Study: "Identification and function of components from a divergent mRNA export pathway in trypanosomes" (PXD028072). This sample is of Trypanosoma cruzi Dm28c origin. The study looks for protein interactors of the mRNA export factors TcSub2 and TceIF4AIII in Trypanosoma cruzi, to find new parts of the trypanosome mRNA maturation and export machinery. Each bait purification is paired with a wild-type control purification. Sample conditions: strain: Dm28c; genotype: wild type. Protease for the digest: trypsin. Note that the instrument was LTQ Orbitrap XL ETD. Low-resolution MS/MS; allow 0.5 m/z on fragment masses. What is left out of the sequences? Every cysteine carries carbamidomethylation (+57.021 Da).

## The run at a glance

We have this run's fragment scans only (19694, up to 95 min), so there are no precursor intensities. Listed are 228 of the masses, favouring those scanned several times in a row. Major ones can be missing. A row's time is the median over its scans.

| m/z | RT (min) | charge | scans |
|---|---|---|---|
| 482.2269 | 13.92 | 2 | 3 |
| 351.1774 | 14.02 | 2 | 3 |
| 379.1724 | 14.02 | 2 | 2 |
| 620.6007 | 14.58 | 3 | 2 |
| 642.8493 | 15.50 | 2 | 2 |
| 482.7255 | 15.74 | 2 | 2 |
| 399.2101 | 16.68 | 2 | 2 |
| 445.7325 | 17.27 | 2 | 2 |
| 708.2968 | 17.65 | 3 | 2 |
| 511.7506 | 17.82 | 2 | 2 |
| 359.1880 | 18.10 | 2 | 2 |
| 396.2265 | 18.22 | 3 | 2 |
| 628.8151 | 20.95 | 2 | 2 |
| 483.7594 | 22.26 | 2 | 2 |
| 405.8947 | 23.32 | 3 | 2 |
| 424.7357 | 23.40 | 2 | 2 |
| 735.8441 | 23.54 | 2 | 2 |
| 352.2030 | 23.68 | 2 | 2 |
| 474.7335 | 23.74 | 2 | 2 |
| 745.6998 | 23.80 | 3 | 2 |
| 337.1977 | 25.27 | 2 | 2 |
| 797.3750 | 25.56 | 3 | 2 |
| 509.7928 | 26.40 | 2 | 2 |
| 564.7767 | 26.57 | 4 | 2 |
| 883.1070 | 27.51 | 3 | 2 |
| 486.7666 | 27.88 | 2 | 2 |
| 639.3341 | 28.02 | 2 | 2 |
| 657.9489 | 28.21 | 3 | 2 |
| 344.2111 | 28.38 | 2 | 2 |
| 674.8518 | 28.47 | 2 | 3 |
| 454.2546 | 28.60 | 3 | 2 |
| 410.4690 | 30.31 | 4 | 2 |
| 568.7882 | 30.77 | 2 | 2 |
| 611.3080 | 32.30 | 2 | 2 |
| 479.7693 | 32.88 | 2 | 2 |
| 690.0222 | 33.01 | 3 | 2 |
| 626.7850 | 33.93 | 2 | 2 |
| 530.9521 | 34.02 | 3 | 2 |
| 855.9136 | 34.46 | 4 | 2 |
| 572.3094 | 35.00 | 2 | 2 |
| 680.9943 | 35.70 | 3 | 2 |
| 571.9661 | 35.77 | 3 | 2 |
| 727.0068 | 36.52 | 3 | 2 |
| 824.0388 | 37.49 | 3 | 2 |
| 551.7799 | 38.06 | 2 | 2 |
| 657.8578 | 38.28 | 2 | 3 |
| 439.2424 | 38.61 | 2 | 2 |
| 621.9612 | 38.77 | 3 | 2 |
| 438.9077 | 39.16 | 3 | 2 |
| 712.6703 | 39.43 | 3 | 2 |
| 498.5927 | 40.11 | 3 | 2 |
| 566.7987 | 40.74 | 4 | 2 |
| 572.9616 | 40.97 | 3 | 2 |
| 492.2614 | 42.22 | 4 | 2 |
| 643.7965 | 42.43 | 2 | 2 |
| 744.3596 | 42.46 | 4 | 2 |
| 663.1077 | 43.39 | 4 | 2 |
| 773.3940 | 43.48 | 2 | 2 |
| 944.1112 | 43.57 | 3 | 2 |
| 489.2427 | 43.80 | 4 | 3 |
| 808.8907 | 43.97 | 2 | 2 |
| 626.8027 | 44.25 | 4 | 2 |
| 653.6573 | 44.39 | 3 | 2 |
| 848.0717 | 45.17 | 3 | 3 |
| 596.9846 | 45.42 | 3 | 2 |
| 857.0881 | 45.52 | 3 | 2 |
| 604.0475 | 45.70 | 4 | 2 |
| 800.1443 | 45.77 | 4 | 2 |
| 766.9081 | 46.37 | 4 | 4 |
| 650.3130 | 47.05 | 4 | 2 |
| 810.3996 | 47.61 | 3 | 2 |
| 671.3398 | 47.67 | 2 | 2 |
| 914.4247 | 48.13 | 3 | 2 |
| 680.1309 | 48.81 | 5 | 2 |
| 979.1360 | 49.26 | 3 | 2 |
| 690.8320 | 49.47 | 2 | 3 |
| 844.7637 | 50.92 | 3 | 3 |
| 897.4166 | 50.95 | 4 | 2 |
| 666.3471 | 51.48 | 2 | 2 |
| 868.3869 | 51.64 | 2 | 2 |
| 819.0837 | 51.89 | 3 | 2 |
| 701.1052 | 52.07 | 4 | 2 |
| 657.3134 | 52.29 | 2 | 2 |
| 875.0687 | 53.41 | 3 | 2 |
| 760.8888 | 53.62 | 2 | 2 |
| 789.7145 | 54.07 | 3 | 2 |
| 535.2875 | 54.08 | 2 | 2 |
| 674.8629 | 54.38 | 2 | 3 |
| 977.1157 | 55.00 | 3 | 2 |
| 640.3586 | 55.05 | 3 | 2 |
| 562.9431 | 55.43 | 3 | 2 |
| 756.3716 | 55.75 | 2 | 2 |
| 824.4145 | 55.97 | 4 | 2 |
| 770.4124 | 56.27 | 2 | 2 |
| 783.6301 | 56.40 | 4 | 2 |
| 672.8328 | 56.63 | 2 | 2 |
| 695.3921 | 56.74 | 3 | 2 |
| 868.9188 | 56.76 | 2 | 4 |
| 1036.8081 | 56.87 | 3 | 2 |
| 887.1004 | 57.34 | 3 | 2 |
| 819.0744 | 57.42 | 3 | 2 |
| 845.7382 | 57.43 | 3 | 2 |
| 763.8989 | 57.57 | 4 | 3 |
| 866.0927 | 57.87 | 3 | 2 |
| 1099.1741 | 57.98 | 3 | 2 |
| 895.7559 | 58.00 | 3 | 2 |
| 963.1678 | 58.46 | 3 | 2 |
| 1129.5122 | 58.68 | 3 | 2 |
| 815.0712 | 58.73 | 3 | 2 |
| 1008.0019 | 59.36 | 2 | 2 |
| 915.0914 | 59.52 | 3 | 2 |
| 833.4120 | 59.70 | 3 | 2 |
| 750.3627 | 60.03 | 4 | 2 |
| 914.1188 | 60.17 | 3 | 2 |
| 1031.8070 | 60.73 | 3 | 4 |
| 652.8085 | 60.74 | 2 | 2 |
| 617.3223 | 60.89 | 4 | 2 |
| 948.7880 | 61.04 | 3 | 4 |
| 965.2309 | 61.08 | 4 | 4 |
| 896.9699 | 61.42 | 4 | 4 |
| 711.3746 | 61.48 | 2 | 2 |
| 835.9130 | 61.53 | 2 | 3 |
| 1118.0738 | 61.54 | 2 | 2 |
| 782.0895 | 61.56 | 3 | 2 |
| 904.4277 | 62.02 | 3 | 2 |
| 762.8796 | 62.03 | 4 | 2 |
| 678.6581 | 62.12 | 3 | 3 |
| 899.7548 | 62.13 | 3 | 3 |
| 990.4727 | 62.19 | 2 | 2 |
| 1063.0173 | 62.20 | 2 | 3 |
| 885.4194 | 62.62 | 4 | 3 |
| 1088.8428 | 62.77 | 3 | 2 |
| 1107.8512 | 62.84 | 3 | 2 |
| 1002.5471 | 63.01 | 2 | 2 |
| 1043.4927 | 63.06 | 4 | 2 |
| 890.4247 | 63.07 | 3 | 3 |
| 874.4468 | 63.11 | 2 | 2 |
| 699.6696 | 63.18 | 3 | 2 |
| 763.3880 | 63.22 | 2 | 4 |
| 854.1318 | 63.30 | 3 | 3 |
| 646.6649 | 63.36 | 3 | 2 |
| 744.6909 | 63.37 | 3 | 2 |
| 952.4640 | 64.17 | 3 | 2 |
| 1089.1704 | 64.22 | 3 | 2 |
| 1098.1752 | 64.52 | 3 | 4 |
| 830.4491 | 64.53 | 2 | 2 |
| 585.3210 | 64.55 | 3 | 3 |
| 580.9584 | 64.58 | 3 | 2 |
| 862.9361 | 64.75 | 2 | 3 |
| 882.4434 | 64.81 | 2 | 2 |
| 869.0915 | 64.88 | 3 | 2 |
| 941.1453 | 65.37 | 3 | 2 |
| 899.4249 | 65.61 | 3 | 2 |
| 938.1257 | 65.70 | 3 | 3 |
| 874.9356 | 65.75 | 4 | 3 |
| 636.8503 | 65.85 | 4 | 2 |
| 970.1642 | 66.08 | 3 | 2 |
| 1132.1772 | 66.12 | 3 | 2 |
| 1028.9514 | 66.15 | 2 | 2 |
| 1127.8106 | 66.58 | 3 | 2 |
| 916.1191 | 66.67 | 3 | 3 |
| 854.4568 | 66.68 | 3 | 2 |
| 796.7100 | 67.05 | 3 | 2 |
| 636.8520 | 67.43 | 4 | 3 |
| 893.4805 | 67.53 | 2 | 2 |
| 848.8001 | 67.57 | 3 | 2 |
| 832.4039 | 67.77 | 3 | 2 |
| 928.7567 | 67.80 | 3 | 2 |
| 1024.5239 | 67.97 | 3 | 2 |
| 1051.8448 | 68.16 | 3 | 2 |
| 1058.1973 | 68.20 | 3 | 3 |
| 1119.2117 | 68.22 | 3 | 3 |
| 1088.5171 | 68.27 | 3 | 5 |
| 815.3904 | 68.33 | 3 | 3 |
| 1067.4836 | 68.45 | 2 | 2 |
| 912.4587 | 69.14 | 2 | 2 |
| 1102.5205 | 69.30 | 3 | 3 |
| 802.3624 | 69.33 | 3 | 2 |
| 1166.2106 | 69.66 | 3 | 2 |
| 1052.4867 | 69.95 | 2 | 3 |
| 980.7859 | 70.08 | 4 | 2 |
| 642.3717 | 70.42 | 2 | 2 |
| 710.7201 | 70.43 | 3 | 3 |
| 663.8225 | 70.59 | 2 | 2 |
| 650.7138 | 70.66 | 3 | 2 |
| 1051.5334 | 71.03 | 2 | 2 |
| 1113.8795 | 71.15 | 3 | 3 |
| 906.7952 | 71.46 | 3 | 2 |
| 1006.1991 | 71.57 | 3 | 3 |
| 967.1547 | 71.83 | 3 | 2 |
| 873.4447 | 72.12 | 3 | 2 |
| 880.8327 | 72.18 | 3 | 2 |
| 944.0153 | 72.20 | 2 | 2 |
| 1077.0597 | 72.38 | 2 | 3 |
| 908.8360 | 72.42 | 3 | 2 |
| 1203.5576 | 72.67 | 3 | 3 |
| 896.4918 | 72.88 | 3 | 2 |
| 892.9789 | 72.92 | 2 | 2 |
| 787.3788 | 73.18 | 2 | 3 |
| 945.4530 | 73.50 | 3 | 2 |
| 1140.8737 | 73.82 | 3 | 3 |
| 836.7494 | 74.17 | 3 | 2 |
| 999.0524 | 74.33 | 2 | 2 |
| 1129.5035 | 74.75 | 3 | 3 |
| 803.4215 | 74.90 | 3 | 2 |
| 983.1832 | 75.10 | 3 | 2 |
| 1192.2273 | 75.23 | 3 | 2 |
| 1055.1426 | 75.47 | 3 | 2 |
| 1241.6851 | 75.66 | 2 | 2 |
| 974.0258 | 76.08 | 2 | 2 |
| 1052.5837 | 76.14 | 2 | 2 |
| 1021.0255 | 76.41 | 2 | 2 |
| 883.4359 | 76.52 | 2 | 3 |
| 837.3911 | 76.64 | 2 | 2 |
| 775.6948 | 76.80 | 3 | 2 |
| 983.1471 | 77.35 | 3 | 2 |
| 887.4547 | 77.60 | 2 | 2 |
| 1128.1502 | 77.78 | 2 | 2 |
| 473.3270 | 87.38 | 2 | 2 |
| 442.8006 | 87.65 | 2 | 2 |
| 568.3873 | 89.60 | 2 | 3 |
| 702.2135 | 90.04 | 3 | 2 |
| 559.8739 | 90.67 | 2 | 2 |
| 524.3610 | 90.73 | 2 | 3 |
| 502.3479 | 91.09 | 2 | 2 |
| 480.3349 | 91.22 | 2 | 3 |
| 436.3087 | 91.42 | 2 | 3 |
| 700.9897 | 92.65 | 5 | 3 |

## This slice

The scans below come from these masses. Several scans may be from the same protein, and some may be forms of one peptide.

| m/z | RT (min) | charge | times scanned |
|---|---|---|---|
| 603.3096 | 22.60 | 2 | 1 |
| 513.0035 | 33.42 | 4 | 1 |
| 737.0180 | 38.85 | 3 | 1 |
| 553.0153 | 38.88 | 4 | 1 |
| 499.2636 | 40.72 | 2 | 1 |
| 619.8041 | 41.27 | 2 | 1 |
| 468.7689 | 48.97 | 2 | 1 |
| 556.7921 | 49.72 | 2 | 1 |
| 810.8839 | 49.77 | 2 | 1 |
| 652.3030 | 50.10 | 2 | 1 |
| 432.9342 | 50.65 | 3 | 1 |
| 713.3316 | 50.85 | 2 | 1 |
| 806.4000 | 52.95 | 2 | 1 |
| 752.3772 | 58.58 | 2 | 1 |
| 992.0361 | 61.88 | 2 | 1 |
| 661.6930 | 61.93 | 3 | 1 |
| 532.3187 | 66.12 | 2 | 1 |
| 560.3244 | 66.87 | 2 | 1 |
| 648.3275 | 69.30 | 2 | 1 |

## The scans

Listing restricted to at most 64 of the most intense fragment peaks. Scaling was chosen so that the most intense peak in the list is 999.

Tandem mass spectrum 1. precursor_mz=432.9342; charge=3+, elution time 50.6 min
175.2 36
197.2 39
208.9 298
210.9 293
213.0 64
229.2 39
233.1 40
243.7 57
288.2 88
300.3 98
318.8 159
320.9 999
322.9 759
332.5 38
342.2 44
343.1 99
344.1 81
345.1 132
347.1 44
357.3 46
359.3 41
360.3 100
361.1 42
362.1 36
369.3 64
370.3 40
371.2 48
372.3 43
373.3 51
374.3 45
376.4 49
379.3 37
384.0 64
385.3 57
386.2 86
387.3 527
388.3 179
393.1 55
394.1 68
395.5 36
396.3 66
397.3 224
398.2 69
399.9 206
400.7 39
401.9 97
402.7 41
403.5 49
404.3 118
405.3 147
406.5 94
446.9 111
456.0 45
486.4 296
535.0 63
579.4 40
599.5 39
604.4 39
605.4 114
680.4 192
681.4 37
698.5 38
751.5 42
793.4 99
Leading candidate: EEKPTLLVVLR, 99%
Source protein: Protein SEY1 homolog (TCDM_00469, V5DTG5)
Peak identities: {"y(1)": 175.2, "y(2)": 288.2, "y(5) 2+": 300.3, "a(3)": 359.3, "y(3) or b(3)": 387.3, "b(7)-H2O 2+": 397.3, "b(8)-H2O 2+ or y(8)-H2O 2+": 446.9, "y(4)": 486.4, "y(5)": 599.5, "b(6)-H2O": 680.4, "b(6)": 698.5, "b(7)-H2O": 793.4}

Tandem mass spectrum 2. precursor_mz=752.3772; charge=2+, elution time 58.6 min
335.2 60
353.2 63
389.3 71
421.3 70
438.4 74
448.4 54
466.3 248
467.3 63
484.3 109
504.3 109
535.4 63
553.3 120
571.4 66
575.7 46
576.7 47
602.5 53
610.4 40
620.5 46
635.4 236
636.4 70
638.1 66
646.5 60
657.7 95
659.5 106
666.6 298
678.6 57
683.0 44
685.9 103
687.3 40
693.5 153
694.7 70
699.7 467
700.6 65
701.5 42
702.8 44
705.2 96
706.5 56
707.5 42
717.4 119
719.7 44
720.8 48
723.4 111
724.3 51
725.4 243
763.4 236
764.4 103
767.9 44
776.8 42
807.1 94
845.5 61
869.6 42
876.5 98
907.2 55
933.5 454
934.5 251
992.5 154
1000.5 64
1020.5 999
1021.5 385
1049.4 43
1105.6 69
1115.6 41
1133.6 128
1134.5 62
Leading candidate: DGPTLSGLQMDITR, 99%
Source protein: BAR domain-containing protein (TCDM_04468, V5BQF9)
Peak identities: {"b(4)-H2O": 353.2, "y(3)": 389.3, "b(5)-H2O": 466.3, "b(5)": 484.3, "y(4)": 504.3, "b(6)-H2O": 553.3, "b(6)": 571.4, "b(7)-H2O": 610.4, "y(5)": 635.4, "y(5) 13C": 636.4, "y(12) 2+": 666.6, "y(13)-H2O 2+": 685.9, "b(8)-H2O": 723.4, "b(8)-H2O 13C": 724.3, "y(6)": 763.4, "y(6) 13C": 764.4, "b(9)": 869.6, "y(7)": 876.5, "y(8)": 933.5, "y(8) 13C": 934.5, "b(10)": 1000.5, "y(9)": 1020.5, "y(9) 13C": 1021.5, "y(10)": 1133.6, "y(10) 13C": 1134.5}

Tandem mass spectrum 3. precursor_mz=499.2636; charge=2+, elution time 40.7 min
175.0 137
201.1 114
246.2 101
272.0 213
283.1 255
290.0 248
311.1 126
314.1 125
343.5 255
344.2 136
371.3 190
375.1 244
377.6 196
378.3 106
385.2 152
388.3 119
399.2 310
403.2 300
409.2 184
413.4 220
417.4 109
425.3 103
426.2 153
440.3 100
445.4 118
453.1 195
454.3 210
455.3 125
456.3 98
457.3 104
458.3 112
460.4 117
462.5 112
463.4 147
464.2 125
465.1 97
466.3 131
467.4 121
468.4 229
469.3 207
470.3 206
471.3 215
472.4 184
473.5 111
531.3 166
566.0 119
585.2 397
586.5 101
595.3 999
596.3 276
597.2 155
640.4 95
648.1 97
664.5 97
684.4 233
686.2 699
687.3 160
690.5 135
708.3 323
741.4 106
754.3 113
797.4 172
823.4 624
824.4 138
Leading candidate: SSDIVSYVK, 99%
Source protein: Protein disulfide-isomerase (C4B63_63g12, A0A2V2V0S9)
Peak identities: {"b(2)": 175.0, "y(2)": 246.2, "b(3)-H2O": 272.0, "b(3)": 290.0, "b(4)": 403.2, "y(3)": 409.2, "y(5)": 595.3, "y(5) 13C": 596.3, "y(6)": 708.3, "y(7)": 823.4, "y(7) 13C": 824.4}

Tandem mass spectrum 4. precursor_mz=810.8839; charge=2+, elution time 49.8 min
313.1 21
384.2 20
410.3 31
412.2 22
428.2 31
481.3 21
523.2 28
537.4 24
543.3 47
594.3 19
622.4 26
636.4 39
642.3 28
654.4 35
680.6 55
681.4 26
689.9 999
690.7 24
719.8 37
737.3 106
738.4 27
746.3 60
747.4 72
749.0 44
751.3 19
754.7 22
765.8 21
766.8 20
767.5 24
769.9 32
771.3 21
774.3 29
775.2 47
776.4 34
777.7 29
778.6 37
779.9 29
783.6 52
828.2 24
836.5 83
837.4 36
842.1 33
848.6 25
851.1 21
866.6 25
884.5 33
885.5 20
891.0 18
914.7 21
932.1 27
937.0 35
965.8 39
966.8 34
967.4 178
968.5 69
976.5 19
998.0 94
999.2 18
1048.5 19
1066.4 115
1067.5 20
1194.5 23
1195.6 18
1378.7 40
Leading candidate: EIPSGAVMVDVDCTK, 99%
Source protein: Protein disulfide-isomerase (C4B63_63g12, A0A2V2V0S9)
Peak identities: {"y(4)": 523.2, "b(6)-H2O": 537.4, "b(7)": 654.4, "y(13) 2+": 689.9, "y(6)": 737.3, "y(6) 13C": 738.4, "y(7)": 836.5, "y(7) 13C": 837.4, "b(9)": 884.5, "b(9) 13C": 885.5, "y(8)": 967.4, "y(8) 13C": 968.5, "y(9)-H2O": 1048.5, "y(9)": 1066.4, "y(9) 13C": 1067.5, "y(11)": 1194.5, "y(13)": 1378.7}

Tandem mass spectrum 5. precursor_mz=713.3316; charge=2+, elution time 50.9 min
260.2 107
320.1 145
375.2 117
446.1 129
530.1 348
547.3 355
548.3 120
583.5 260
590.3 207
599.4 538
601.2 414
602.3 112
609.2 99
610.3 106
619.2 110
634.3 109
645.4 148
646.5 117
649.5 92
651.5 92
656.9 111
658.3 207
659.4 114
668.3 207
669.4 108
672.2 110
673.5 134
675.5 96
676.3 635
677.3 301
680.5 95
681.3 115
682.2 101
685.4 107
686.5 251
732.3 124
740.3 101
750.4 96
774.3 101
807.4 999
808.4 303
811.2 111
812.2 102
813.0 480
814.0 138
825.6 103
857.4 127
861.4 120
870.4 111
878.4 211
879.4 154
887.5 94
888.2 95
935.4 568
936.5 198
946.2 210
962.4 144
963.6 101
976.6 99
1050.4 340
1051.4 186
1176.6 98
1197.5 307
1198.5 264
Leading candidate: EVFDGAMETADLK, 99%
Source protein: Protein disulfide-isomerase (C4B63_63g12, A0A2V2V0S9)
Peak identities: {"y(2)": 260.2, "y(3)": 375.2, "y(4)": 446.1, "b(5)-H2O": 530.1, "y(5)": 547.3, "y(11) 2+": 599.4, "b(6)-H2O": 601.2, "b(6)-H2O 13C": 602.3, "b(6)": 619.2, "y(6)-H2O": 658.3, "y(6)-H2O 13C": 659.4, "y(6)": 676.3, "y(6) 13C": 677.3, "b(7)-H2O": 732.3, "b(7)": 750.4, "y(7)": 807.4, "y(7) 13C": 808.4, "y(8)-NH3 or b(8)-H2O": 861.4, "y(8)": 878.4, "y(9)": 935.4, "y(9) 13C": 936.5, "b(9)-H2O": 962.4, "y(10)": 1050.4, "y(11)": 1197.5, "y(11) 13C": 1198.5}

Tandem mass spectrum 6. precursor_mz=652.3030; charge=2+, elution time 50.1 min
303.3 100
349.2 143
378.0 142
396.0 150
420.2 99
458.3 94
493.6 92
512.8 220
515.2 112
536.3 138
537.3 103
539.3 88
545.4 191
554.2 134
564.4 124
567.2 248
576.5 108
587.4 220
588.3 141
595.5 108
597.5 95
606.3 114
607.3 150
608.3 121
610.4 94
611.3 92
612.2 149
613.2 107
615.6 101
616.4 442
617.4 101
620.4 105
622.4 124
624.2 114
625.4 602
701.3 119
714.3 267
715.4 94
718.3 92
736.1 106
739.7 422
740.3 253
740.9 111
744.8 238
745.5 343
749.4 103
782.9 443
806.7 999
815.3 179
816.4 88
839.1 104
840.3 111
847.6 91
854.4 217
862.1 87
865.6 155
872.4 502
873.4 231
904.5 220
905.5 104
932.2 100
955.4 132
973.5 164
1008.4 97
Leading candidate: EGGSTGTFFAAMK, 90%
Source protein: Phosphatase 2C (TCDM_01987, V5BSS7)
Peak identities: {"y(3)": 349.2, "y(4)": 420.2, "y(5)": 567.2, "y(6)": 714.3, "y(6) 13C": 715.4, "y(7)": 815.3, "y(7) 13C": 816.4, "y(8)-H2O": 854.4, "y(8)": 872.4, "y(8) 13C": 873.4, "b(10) or y(9)-H2O": 955.4, "y(9)": 973.5, "b(11)-H2O": 1008.4}

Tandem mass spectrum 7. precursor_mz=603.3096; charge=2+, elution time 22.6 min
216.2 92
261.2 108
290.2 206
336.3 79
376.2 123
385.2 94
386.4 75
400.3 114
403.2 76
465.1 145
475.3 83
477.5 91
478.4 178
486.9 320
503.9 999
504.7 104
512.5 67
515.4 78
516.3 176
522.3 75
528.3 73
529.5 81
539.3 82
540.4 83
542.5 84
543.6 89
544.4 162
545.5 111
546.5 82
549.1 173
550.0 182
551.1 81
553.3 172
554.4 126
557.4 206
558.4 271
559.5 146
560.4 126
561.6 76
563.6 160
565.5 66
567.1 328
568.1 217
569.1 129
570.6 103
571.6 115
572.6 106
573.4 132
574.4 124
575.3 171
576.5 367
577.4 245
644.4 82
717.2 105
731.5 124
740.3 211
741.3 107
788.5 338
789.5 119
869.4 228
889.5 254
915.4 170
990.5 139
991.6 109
Leading candidate: TNTTGSQLQQK, 99%
Source protein: Phosphatase 2C (TCDM_01987, V5BSS7)
Peak identities: {"b(2)": 216.2, "y(3)-H2O": 385.2, "b(4)-H2O": 400.3, "y(3)": 403.2, "b(5)": 475.3, "y(9)-H2O 2+": 486.9, "y(4)": 516.3, "y(5)": 644.4, "y(6)": 731.5, "y(7)": 788.5, "y(7) 13C": 789.5, "y(8)": 889.5, "y(9)": 990.5, "y(9) 13C": 991.6}

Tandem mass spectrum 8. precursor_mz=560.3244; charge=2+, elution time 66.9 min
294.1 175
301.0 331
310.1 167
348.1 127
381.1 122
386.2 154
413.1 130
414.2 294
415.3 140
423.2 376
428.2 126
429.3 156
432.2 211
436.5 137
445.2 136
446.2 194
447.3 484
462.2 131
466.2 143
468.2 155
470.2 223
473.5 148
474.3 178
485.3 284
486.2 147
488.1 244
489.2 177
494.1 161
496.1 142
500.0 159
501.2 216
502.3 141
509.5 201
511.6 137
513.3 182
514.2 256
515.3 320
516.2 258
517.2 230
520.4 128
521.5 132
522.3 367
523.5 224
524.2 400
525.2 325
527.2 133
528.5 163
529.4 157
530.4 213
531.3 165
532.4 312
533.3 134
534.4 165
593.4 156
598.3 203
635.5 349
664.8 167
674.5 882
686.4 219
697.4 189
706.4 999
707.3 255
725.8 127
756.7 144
Leading candidate: no confident match

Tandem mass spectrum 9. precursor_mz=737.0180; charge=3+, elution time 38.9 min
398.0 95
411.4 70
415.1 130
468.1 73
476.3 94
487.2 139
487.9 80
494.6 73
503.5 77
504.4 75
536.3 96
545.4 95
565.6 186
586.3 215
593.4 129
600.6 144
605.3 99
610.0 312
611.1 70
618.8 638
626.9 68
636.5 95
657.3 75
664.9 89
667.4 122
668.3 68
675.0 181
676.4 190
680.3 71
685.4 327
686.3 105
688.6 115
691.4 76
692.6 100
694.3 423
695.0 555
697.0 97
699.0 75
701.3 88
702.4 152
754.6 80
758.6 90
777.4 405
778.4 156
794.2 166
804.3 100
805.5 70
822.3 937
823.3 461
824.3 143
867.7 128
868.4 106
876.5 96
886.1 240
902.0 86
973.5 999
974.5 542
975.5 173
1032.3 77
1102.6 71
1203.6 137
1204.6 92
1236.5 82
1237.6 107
Leading candidate: GEDHFVHPSTEPVTAESIEK, 99%
Source protein: Protein disulfide-isomerase (C4B63_63g12, A0A2V2V0S9)
Peak identities: {"y(4)": 476.3, "y(9) 2+": 487.2, "b(10)-H2O 2+": 545.4, "b(5)": 586.3, "y(5)": 605.3, "b(11)-H2O 2+": 610.0, "b(11) 2+": 618.8, "a(6)": 657.3, "b(12) 2+ or b(6)-H2O": 667.4, "y(6)": 676.4, "b(6)": 685.4, "b(6) 13C": 686.3, "b(19) 3+": 688.6, "y(13) 2+": 694.3, "y(7)": 777.4, "y(7) 13C": 778.4, "b(7)-H2O": 804.3, "b(7)": 822.3, "b(7) 13C": 823.3, "b(16) 2+": 867.7, "y(8)": 876.5, "y(16) 2+": 886.1, "b(17)-H2O 2+": 902.0, "y(9)": 973.5, "y(9) 13C": 974.5, "b(19) 2+": 1032.3, "y(10)": 1102.6, "y(11)": 1203.6, "y(11) 13C": 1204.6, "b(11)": 1236.5}

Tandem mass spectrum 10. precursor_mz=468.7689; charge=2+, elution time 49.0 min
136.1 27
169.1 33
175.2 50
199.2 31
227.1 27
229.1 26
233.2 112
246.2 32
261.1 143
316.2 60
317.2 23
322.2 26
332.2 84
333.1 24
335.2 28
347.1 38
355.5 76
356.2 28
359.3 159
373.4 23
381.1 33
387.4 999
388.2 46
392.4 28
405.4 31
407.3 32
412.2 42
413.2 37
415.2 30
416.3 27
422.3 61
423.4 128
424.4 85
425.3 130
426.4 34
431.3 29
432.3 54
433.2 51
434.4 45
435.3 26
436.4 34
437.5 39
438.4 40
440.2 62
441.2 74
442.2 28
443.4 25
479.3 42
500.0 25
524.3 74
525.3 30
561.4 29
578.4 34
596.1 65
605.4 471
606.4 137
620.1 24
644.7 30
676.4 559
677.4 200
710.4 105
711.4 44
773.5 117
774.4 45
Leading candidate: YPAFVIAR, 99%
Source protein: Protein disulfide-isomerase (C4B63_63g12, A0A2V2V0S9)
Peak identities: {"y(1)": 175.2, "y(2)-NH3": 229.1, "a(2)": 233.2, "y(2)": 246.2, "b(2)": 261.1, "b(3)": 332.2, "y(3)": 359.3, "y(7) 2+": 387.4, "b(4)": 479.3, "b(5)": 578.4, "y(5)": 605.4, "y(5) 13C": 606.4, "y(6)": 676.4, "y(6) 13C": 677.4, "y(7)": 773.5, "y(7) 13C": 774.4}

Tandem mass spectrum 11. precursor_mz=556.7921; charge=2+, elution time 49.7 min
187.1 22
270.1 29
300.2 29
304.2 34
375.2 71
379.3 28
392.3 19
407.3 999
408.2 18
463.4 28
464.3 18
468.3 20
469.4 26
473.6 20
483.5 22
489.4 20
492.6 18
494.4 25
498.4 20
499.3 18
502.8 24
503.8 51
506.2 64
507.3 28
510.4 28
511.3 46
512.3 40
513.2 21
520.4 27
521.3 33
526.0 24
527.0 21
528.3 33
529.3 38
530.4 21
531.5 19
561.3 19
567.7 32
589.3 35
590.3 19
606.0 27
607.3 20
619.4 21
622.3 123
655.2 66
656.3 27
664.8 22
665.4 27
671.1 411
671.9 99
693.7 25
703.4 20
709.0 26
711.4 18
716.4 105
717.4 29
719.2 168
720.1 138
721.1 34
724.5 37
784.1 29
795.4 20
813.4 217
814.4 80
Leading candidate: EGLPPLMAER, 99%
Source protein: BAR domain-containing protein (TCDM_04468, V5BQF9)
Peak identities: {"b(2)": 187.1, "b(3)": 300.2, "y(2)": 304.2, "y(3)": 375.2, "b(4)-H2O": 379.3, "y(7) 2+": 407.3, "b(5)": 494.4, "y(4)": 506.2, "y(4) 13C": 507.3, "b(6)-H2O": 589.3, "b(6)": 607.3, "y(5)": 619.4, "y(6)": 716.4, "y(6) 13C": 717.4, "y(7)-H2O": 795.4, "y(7)": 813.4, "y(7) 13C": 814.4}

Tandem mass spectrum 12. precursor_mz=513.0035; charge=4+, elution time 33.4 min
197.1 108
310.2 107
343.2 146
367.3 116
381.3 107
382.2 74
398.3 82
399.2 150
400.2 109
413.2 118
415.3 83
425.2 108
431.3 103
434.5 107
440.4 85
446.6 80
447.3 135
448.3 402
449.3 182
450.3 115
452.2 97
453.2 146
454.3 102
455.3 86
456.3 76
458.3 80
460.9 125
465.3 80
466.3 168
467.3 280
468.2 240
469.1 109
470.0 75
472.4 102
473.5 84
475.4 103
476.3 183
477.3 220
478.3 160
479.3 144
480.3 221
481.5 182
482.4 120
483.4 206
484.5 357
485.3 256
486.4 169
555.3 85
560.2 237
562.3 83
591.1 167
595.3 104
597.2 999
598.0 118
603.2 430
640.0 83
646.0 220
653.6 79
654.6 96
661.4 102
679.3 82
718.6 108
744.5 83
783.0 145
Leading candidate: no reliable match

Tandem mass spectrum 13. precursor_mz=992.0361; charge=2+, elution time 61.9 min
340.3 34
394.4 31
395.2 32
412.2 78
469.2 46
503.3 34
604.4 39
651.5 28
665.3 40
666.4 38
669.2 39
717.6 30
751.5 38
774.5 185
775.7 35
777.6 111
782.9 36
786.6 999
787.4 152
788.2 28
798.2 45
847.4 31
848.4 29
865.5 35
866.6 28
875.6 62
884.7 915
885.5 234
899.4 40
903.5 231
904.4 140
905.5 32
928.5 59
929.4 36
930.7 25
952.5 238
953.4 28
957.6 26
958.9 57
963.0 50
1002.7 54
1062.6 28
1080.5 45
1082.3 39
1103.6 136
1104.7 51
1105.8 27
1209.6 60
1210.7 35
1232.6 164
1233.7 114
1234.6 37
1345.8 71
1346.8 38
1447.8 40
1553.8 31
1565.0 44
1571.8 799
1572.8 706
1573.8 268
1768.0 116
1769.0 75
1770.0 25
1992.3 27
Leading candidate: SQPVPEIETVEGLTTVVGK, 99%
Source protein: Protein disulfide-isomerase (C4B63_63g12, A0A2V2V0S9)
Peak identities: {"b(4)-NH3": 395.2, "b(4)": 412.2, "y(5)": 503.3, "y(6)": 604.4, "y(7)": 717.6, "y(8)": 774.5, "y(15)-H2O 2+": 777.6, "y(15) 2+": 786.6, "y(17) 2+": 884.7, "y(9)": 903.5, "y(9) 13C": 904.4, "y(10)": 1002.7, "b(10)-H2O": 1062.6, "b(10)": 1080.5, "y(11)": 1103.6, "y(11) 13C": 1104.7, "b(11)": 1209.6, "b(11) 13C": 1210.7, "y(12)": 1232.6, "y(12) 13C": 1233.7, "y(13)": 1345.8, "y(13) 13C": 1346.8, "y(15)": 1571.8, "y(15) 13C": 1572.8, "y(17)": 1768.0, "y(17) 13C": 1769.0}

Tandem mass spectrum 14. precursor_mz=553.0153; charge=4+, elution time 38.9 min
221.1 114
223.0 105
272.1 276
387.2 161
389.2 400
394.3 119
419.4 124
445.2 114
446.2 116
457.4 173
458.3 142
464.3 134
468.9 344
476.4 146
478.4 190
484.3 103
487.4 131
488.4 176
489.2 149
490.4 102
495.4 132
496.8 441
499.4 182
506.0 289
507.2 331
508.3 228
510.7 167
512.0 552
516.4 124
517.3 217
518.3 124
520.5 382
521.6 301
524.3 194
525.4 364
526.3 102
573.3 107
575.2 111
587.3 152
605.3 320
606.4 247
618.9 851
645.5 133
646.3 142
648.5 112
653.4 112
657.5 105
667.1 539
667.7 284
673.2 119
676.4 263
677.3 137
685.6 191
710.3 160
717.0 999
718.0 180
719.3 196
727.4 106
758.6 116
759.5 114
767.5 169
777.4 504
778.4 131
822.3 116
Same neutral mass as scan 9, at another charge and at about the same time. Recurring here: scan 9's b(7), b(11) 2+, y(4), y(5), y(6) and y(7).
Leading candidate: GEDHFVHPSTEPVTAESIEK, 99%
Source protein: Protein disulfide-isomerase (C4B63_63g12, A0A2V2V0S9)
Peak identities: {"y(3)": 389.2, "y(4)": 476.4, "b(14) 3+": 512.0, "y(5)-H2O": 587.3, "y(5)": 605.3, "b(11) 2+": 618.9, "b(12) 2+": 667.1, "y(6)": 676.4, "y(6) 13C": 677.3, "b(13) 2+": 717.0, "b(14) 2+": 767.5, "y(7)": 777.4, "y(7) 13C": 778.4, "b(7)": 822.3}

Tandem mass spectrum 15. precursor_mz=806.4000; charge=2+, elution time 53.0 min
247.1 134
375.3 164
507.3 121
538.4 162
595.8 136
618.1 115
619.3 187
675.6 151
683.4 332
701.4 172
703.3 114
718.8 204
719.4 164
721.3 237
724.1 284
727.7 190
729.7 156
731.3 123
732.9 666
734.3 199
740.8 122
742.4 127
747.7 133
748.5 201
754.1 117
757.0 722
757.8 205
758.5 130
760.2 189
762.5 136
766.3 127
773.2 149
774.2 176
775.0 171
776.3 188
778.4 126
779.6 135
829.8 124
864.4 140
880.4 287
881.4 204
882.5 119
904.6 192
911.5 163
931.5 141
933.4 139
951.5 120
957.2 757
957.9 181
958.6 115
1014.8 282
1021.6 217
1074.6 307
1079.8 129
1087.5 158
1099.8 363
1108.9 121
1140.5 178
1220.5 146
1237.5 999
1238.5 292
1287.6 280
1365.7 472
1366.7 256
Leading candidate: NPLSLEEQYYKVE, 99%
Source protein: BAR domain-containing protein (TCDM_04468, V5BQF9)
Peak identities: {"y(2)": 247.1, "y(3)": 375.3, "b(5)-H2O": 507.3, "y(4)": 538.4, "b(11) 2+ or y(5)-H2O": 683.4, "y(5)": 701.4, "b(12) 2+": 732.9, "b(7)-NH3": 766.3, "b(8)": 911.5, "y(7)": 958.6, "b(9)": 1074.6, "y(8)": 1087.5, "b(10)-NH3": 1220.5, "b(10)": 1237.5, "b(10) 13C": 1238.5, "y(10)": 1287.6, "b(11)": 1365.7, "b(11) 13C": 1366.7}

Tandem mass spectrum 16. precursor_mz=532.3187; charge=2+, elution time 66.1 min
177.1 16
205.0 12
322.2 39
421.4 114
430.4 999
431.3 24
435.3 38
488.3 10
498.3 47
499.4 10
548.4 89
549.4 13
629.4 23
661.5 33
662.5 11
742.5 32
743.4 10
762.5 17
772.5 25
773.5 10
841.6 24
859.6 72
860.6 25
Leading candidate: GFPTIILFR, 99%
Source protein: Protein disulfide-isomerase (C4B63_63g12, A0A2V2V0S9)
Peak identities: {"y(2)": 322.2, "y(7)-H2O 2+": 421.4, "y(7) 2+": 430.4, "y(3)": 435.3, "b(5)-H2O": 498.3, "b(5)-H2O 13C": 499.4, "y(4)": 548.4, "y(4) 13C": 549.4, "b(6)": 629.4, "y(5)": 661.5, "y(5) 13C": 662.5, "b(7)": 742.5, "b(7) 13C": 743.4, "y(7)-H2O": 841.6, "y(7)": 859.6, "y(7) 13C": 860.6}

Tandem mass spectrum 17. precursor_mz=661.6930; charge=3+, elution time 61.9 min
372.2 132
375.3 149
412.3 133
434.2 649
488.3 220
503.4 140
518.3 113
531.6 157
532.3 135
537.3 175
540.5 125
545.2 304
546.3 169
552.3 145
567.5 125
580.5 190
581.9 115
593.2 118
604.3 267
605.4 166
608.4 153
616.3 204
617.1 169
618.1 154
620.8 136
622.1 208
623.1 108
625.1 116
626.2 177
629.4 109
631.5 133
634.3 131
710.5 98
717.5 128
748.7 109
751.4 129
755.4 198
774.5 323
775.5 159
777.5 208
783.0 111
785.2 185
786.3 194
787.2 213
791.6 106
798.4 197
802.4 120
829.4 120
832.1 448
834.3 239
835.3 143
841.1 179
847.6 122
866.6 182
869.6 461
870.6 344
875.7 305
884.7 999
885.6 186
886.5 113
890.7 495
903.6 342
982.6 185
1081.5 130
Same neutral mass as scan 13, at another charge and at about the same time. The peaks in common include scan 13's b(4), y(5), y(6), y(7), y(8), y(9) and y(17) 2+.
Leading candidate: SQPVPEIETVEGLTTVVGK, 99%
Source protein: Protein disulfide-isomerase (C4B63_63g12, A0A2V2V0S9)
Peak identities: {"b(4)": 412.3, "y(5)": 503.4, "y(11) 2+": 552.3, "y(6)": 604.3, "y(7)": 717.5, "b(7)": 751.4, "y(8)": 774.5, "y(8) 13C": 775.5, "b(15) 2+": 791.6, "b(16)-H2O 2+": 832.1, "b(16) 2+": 841.1, "y(17) 2+": 884.7, "b(17) 2+": 890.7, "y(9)": 903.6}

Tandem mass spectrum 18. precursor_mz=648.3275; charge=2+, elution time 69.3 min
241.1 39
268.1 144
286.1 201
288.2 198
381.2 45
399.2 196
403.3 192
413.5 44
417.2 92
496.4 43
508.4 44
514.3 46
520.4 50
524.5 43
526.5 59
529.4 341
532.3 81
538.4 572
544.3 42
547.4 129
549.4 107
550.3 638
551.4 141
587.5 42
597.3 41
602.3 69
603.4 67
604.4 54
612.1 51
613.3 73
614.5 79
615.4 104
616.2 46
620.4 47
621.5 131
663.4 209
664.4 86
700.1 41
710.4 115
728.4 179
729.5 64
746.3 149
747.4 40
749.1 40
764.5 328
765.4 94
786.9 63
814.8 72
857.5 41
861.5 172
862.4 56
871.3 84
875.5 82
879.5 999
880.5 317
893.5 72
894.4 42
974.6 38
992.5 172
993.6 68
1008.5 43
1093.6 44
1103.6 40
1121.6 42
Leading candidate: DSTIDTLFDLR, 99%
Source protein: Protein SEY1 homolog (TCDM_00469, V5DTG5)
Peak identities: {"b(3)-H2O": 286.1, "y(2)": 288.2, "b(4)-H2O": 399.2, "y(3)": 403.3, "b(4)": 417.2, "b(5)-H2O": 514.3, "b(5)": 532.3, "y(9)-H2O 2+": 538.4, "y(9) 2+": 547.4, "y(4)": 550.3, "y(4) 13C": 551.4, "b(6)-H2O": 615.4, "b(6)-H2O 13C": 616.2, "y(5)": 663.4, "y(5) 13C": 664.4, "b(7)-H2O": 728.4, "b(7)-H2O 13C": 729.5, "b(7)": 746.3, "y(6)": 764.5, "y(6) 13C": 765.4, "y(7)-H2O": 861.5, "b(8)-H2O": 875.5, "y(7)": 879.5, "y(7) 13C": 880.5, "b(8)": 893.5, "b(8) 13C": 894.4, "y(8)-H2O": 974.6, "y(8)": 992.5, "y(8) 13C": 993.6, "b(9)": 1008.5, "b(10)-H2O": 1103.6, "b(10)": 1121.6}

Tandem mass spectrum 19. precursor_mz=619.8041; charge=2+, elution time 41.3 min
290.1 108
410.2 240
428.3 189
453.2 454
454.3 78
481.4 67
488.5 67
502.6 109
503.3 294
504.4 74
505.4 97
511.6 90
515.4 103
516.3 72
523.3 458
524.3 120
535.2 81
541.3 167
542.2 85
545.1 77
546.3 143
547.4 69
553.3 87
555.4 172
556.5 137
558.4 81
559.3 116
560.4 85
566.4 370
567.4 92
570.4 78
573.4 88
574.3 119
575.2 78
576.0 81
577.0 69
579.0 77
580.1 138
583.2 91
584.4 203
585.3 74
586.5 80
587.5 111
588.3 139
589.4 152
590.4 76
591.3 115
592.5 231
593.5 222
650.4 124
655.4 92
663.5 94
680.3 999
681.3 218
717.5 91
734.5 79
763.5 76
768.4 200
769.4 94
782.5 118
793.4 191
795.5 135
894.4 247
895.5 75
Leading candidate: ESQTLNLYDR, 99%
Source protein: Protein SEY1 homolog (TCDM_00469, V5DTG5)
Peak identities: {"y(2)": 290.1, "b(4)-H2O": 428.3, "y(3)": 453.2, "y(3) 13C": 454.3, "b(5)-H2O": 541.3, "y(9) 2+": 555.4, "b(5)": 559.3, "y(4)": 566.4, "y(4) 13C": 567.4, "y(5)": 680.3, "y(5) 13C": 681.3, "b(7)-H2O": 768.4, "y(6)": 793.4, "y(7)": 894.4, "y(7) 13C": 895.5}

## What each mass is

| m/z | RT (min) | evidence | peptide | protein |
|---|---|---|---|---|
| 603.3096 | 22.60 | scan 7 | TNTTGSQLQQK | Phosphatase 2C (V5BSS7) |
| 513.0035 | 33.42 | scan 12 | unknown | - |
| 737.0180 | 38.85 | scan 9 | GEDHFVHPSTEPVTAESIEK | Protein disulfide-isomerase (A0A2V2V0S9) |
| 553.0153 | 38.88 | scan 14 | GEDHFVHPSTEPVTAESIEK | Protein disulfide-isomerase (A0A2V2V0S9) |
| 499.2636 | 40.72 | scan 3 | SSDIVSYVK | Protein disulfide-isomerase (A0A2V2V0S9) |
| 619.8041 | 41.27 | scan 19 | ESQTLNLYDR | Protein SEY1 homolog (V5DTG5) |
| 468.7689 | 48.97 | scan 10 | YPAFVIAR | Protein disulfide-isomerase (A0A2V2V0S9) |
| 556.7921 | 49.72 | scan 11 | EGLPPLMAER | BAR domain-containing protein (V5BQF9) |
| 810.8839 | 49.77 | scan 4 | EIPSGAVMVDVDCTK | Protein disulfide-isomerase (A0A2V2V0S9) |
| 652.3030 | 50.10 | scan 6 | EGGSTGTFFAAMK | Phosphatase 2C (V5BSS7) |
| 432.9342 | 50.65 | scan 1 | EEKPTLLVVLR | Protein SEY1 homolog (V5DTG5) |
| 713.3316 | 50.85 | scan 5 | EVFDGAMETADLK | Protein disulfide-isomerase (A0A2V2V0S9) |
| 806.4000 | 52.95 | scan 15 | NPLSLEEQYYKVE | BAR domain-containing protein (V5BQF9) |
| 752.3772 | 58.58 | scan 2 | DGPTLSGLQMDITR | BAR domain-containing protein (V5BQF9) |
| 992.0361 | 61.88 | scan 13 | SQPVPEIETVEGLTTVVGK | Protein disulfide-isomerase (A0A2V2V0S9) |
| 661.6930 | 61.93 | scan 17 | SQPVPEIETVEGLTTVVGK | Protein disulfide-isomerase (A0A2V2V0S9) |
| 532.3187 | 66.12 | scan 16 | GFPTIILFR | Protein disulfide-isomerase (A0A2V2V0S9) |
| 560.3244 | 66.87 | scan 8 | unknown | - |
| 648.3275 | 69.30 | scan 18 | DSTIDTLFDLR | Protein SEY1 homolog (V5DTG5) |

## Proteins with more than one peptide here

- Scans 1, 18 and 19: 3 peptides of Protein SEY1 homolog (TCDM_00469, V5DTG5). These scans cover residues 201-211, 244-254 and 522-531 of its 878 residues.
- Scans 2, 11 and 15: 3 peptides of BAR domain-containing protein (TCDM_04468, V5BQF9). These scans cover residues 84-97, 101-110 and 257-269 of its 269 residues.
- Scans 3, 4, 5, 9, 10, 13, 14, 16 and 17: 7 peptides of Protein disulfide-isomerase (C4B63_63g12, A0A2V2V0S9). These scans cover residues 65-79, 91-99, 113-121, 203-215, 298-325 and 341-359 of its 481 residues.
- Scans 6 and 7: 2 peptides of Phosphatase 2C (TCDM_01987, V5BSS7). These scans cover residues 103-115 and 187-197 of its 407 residues.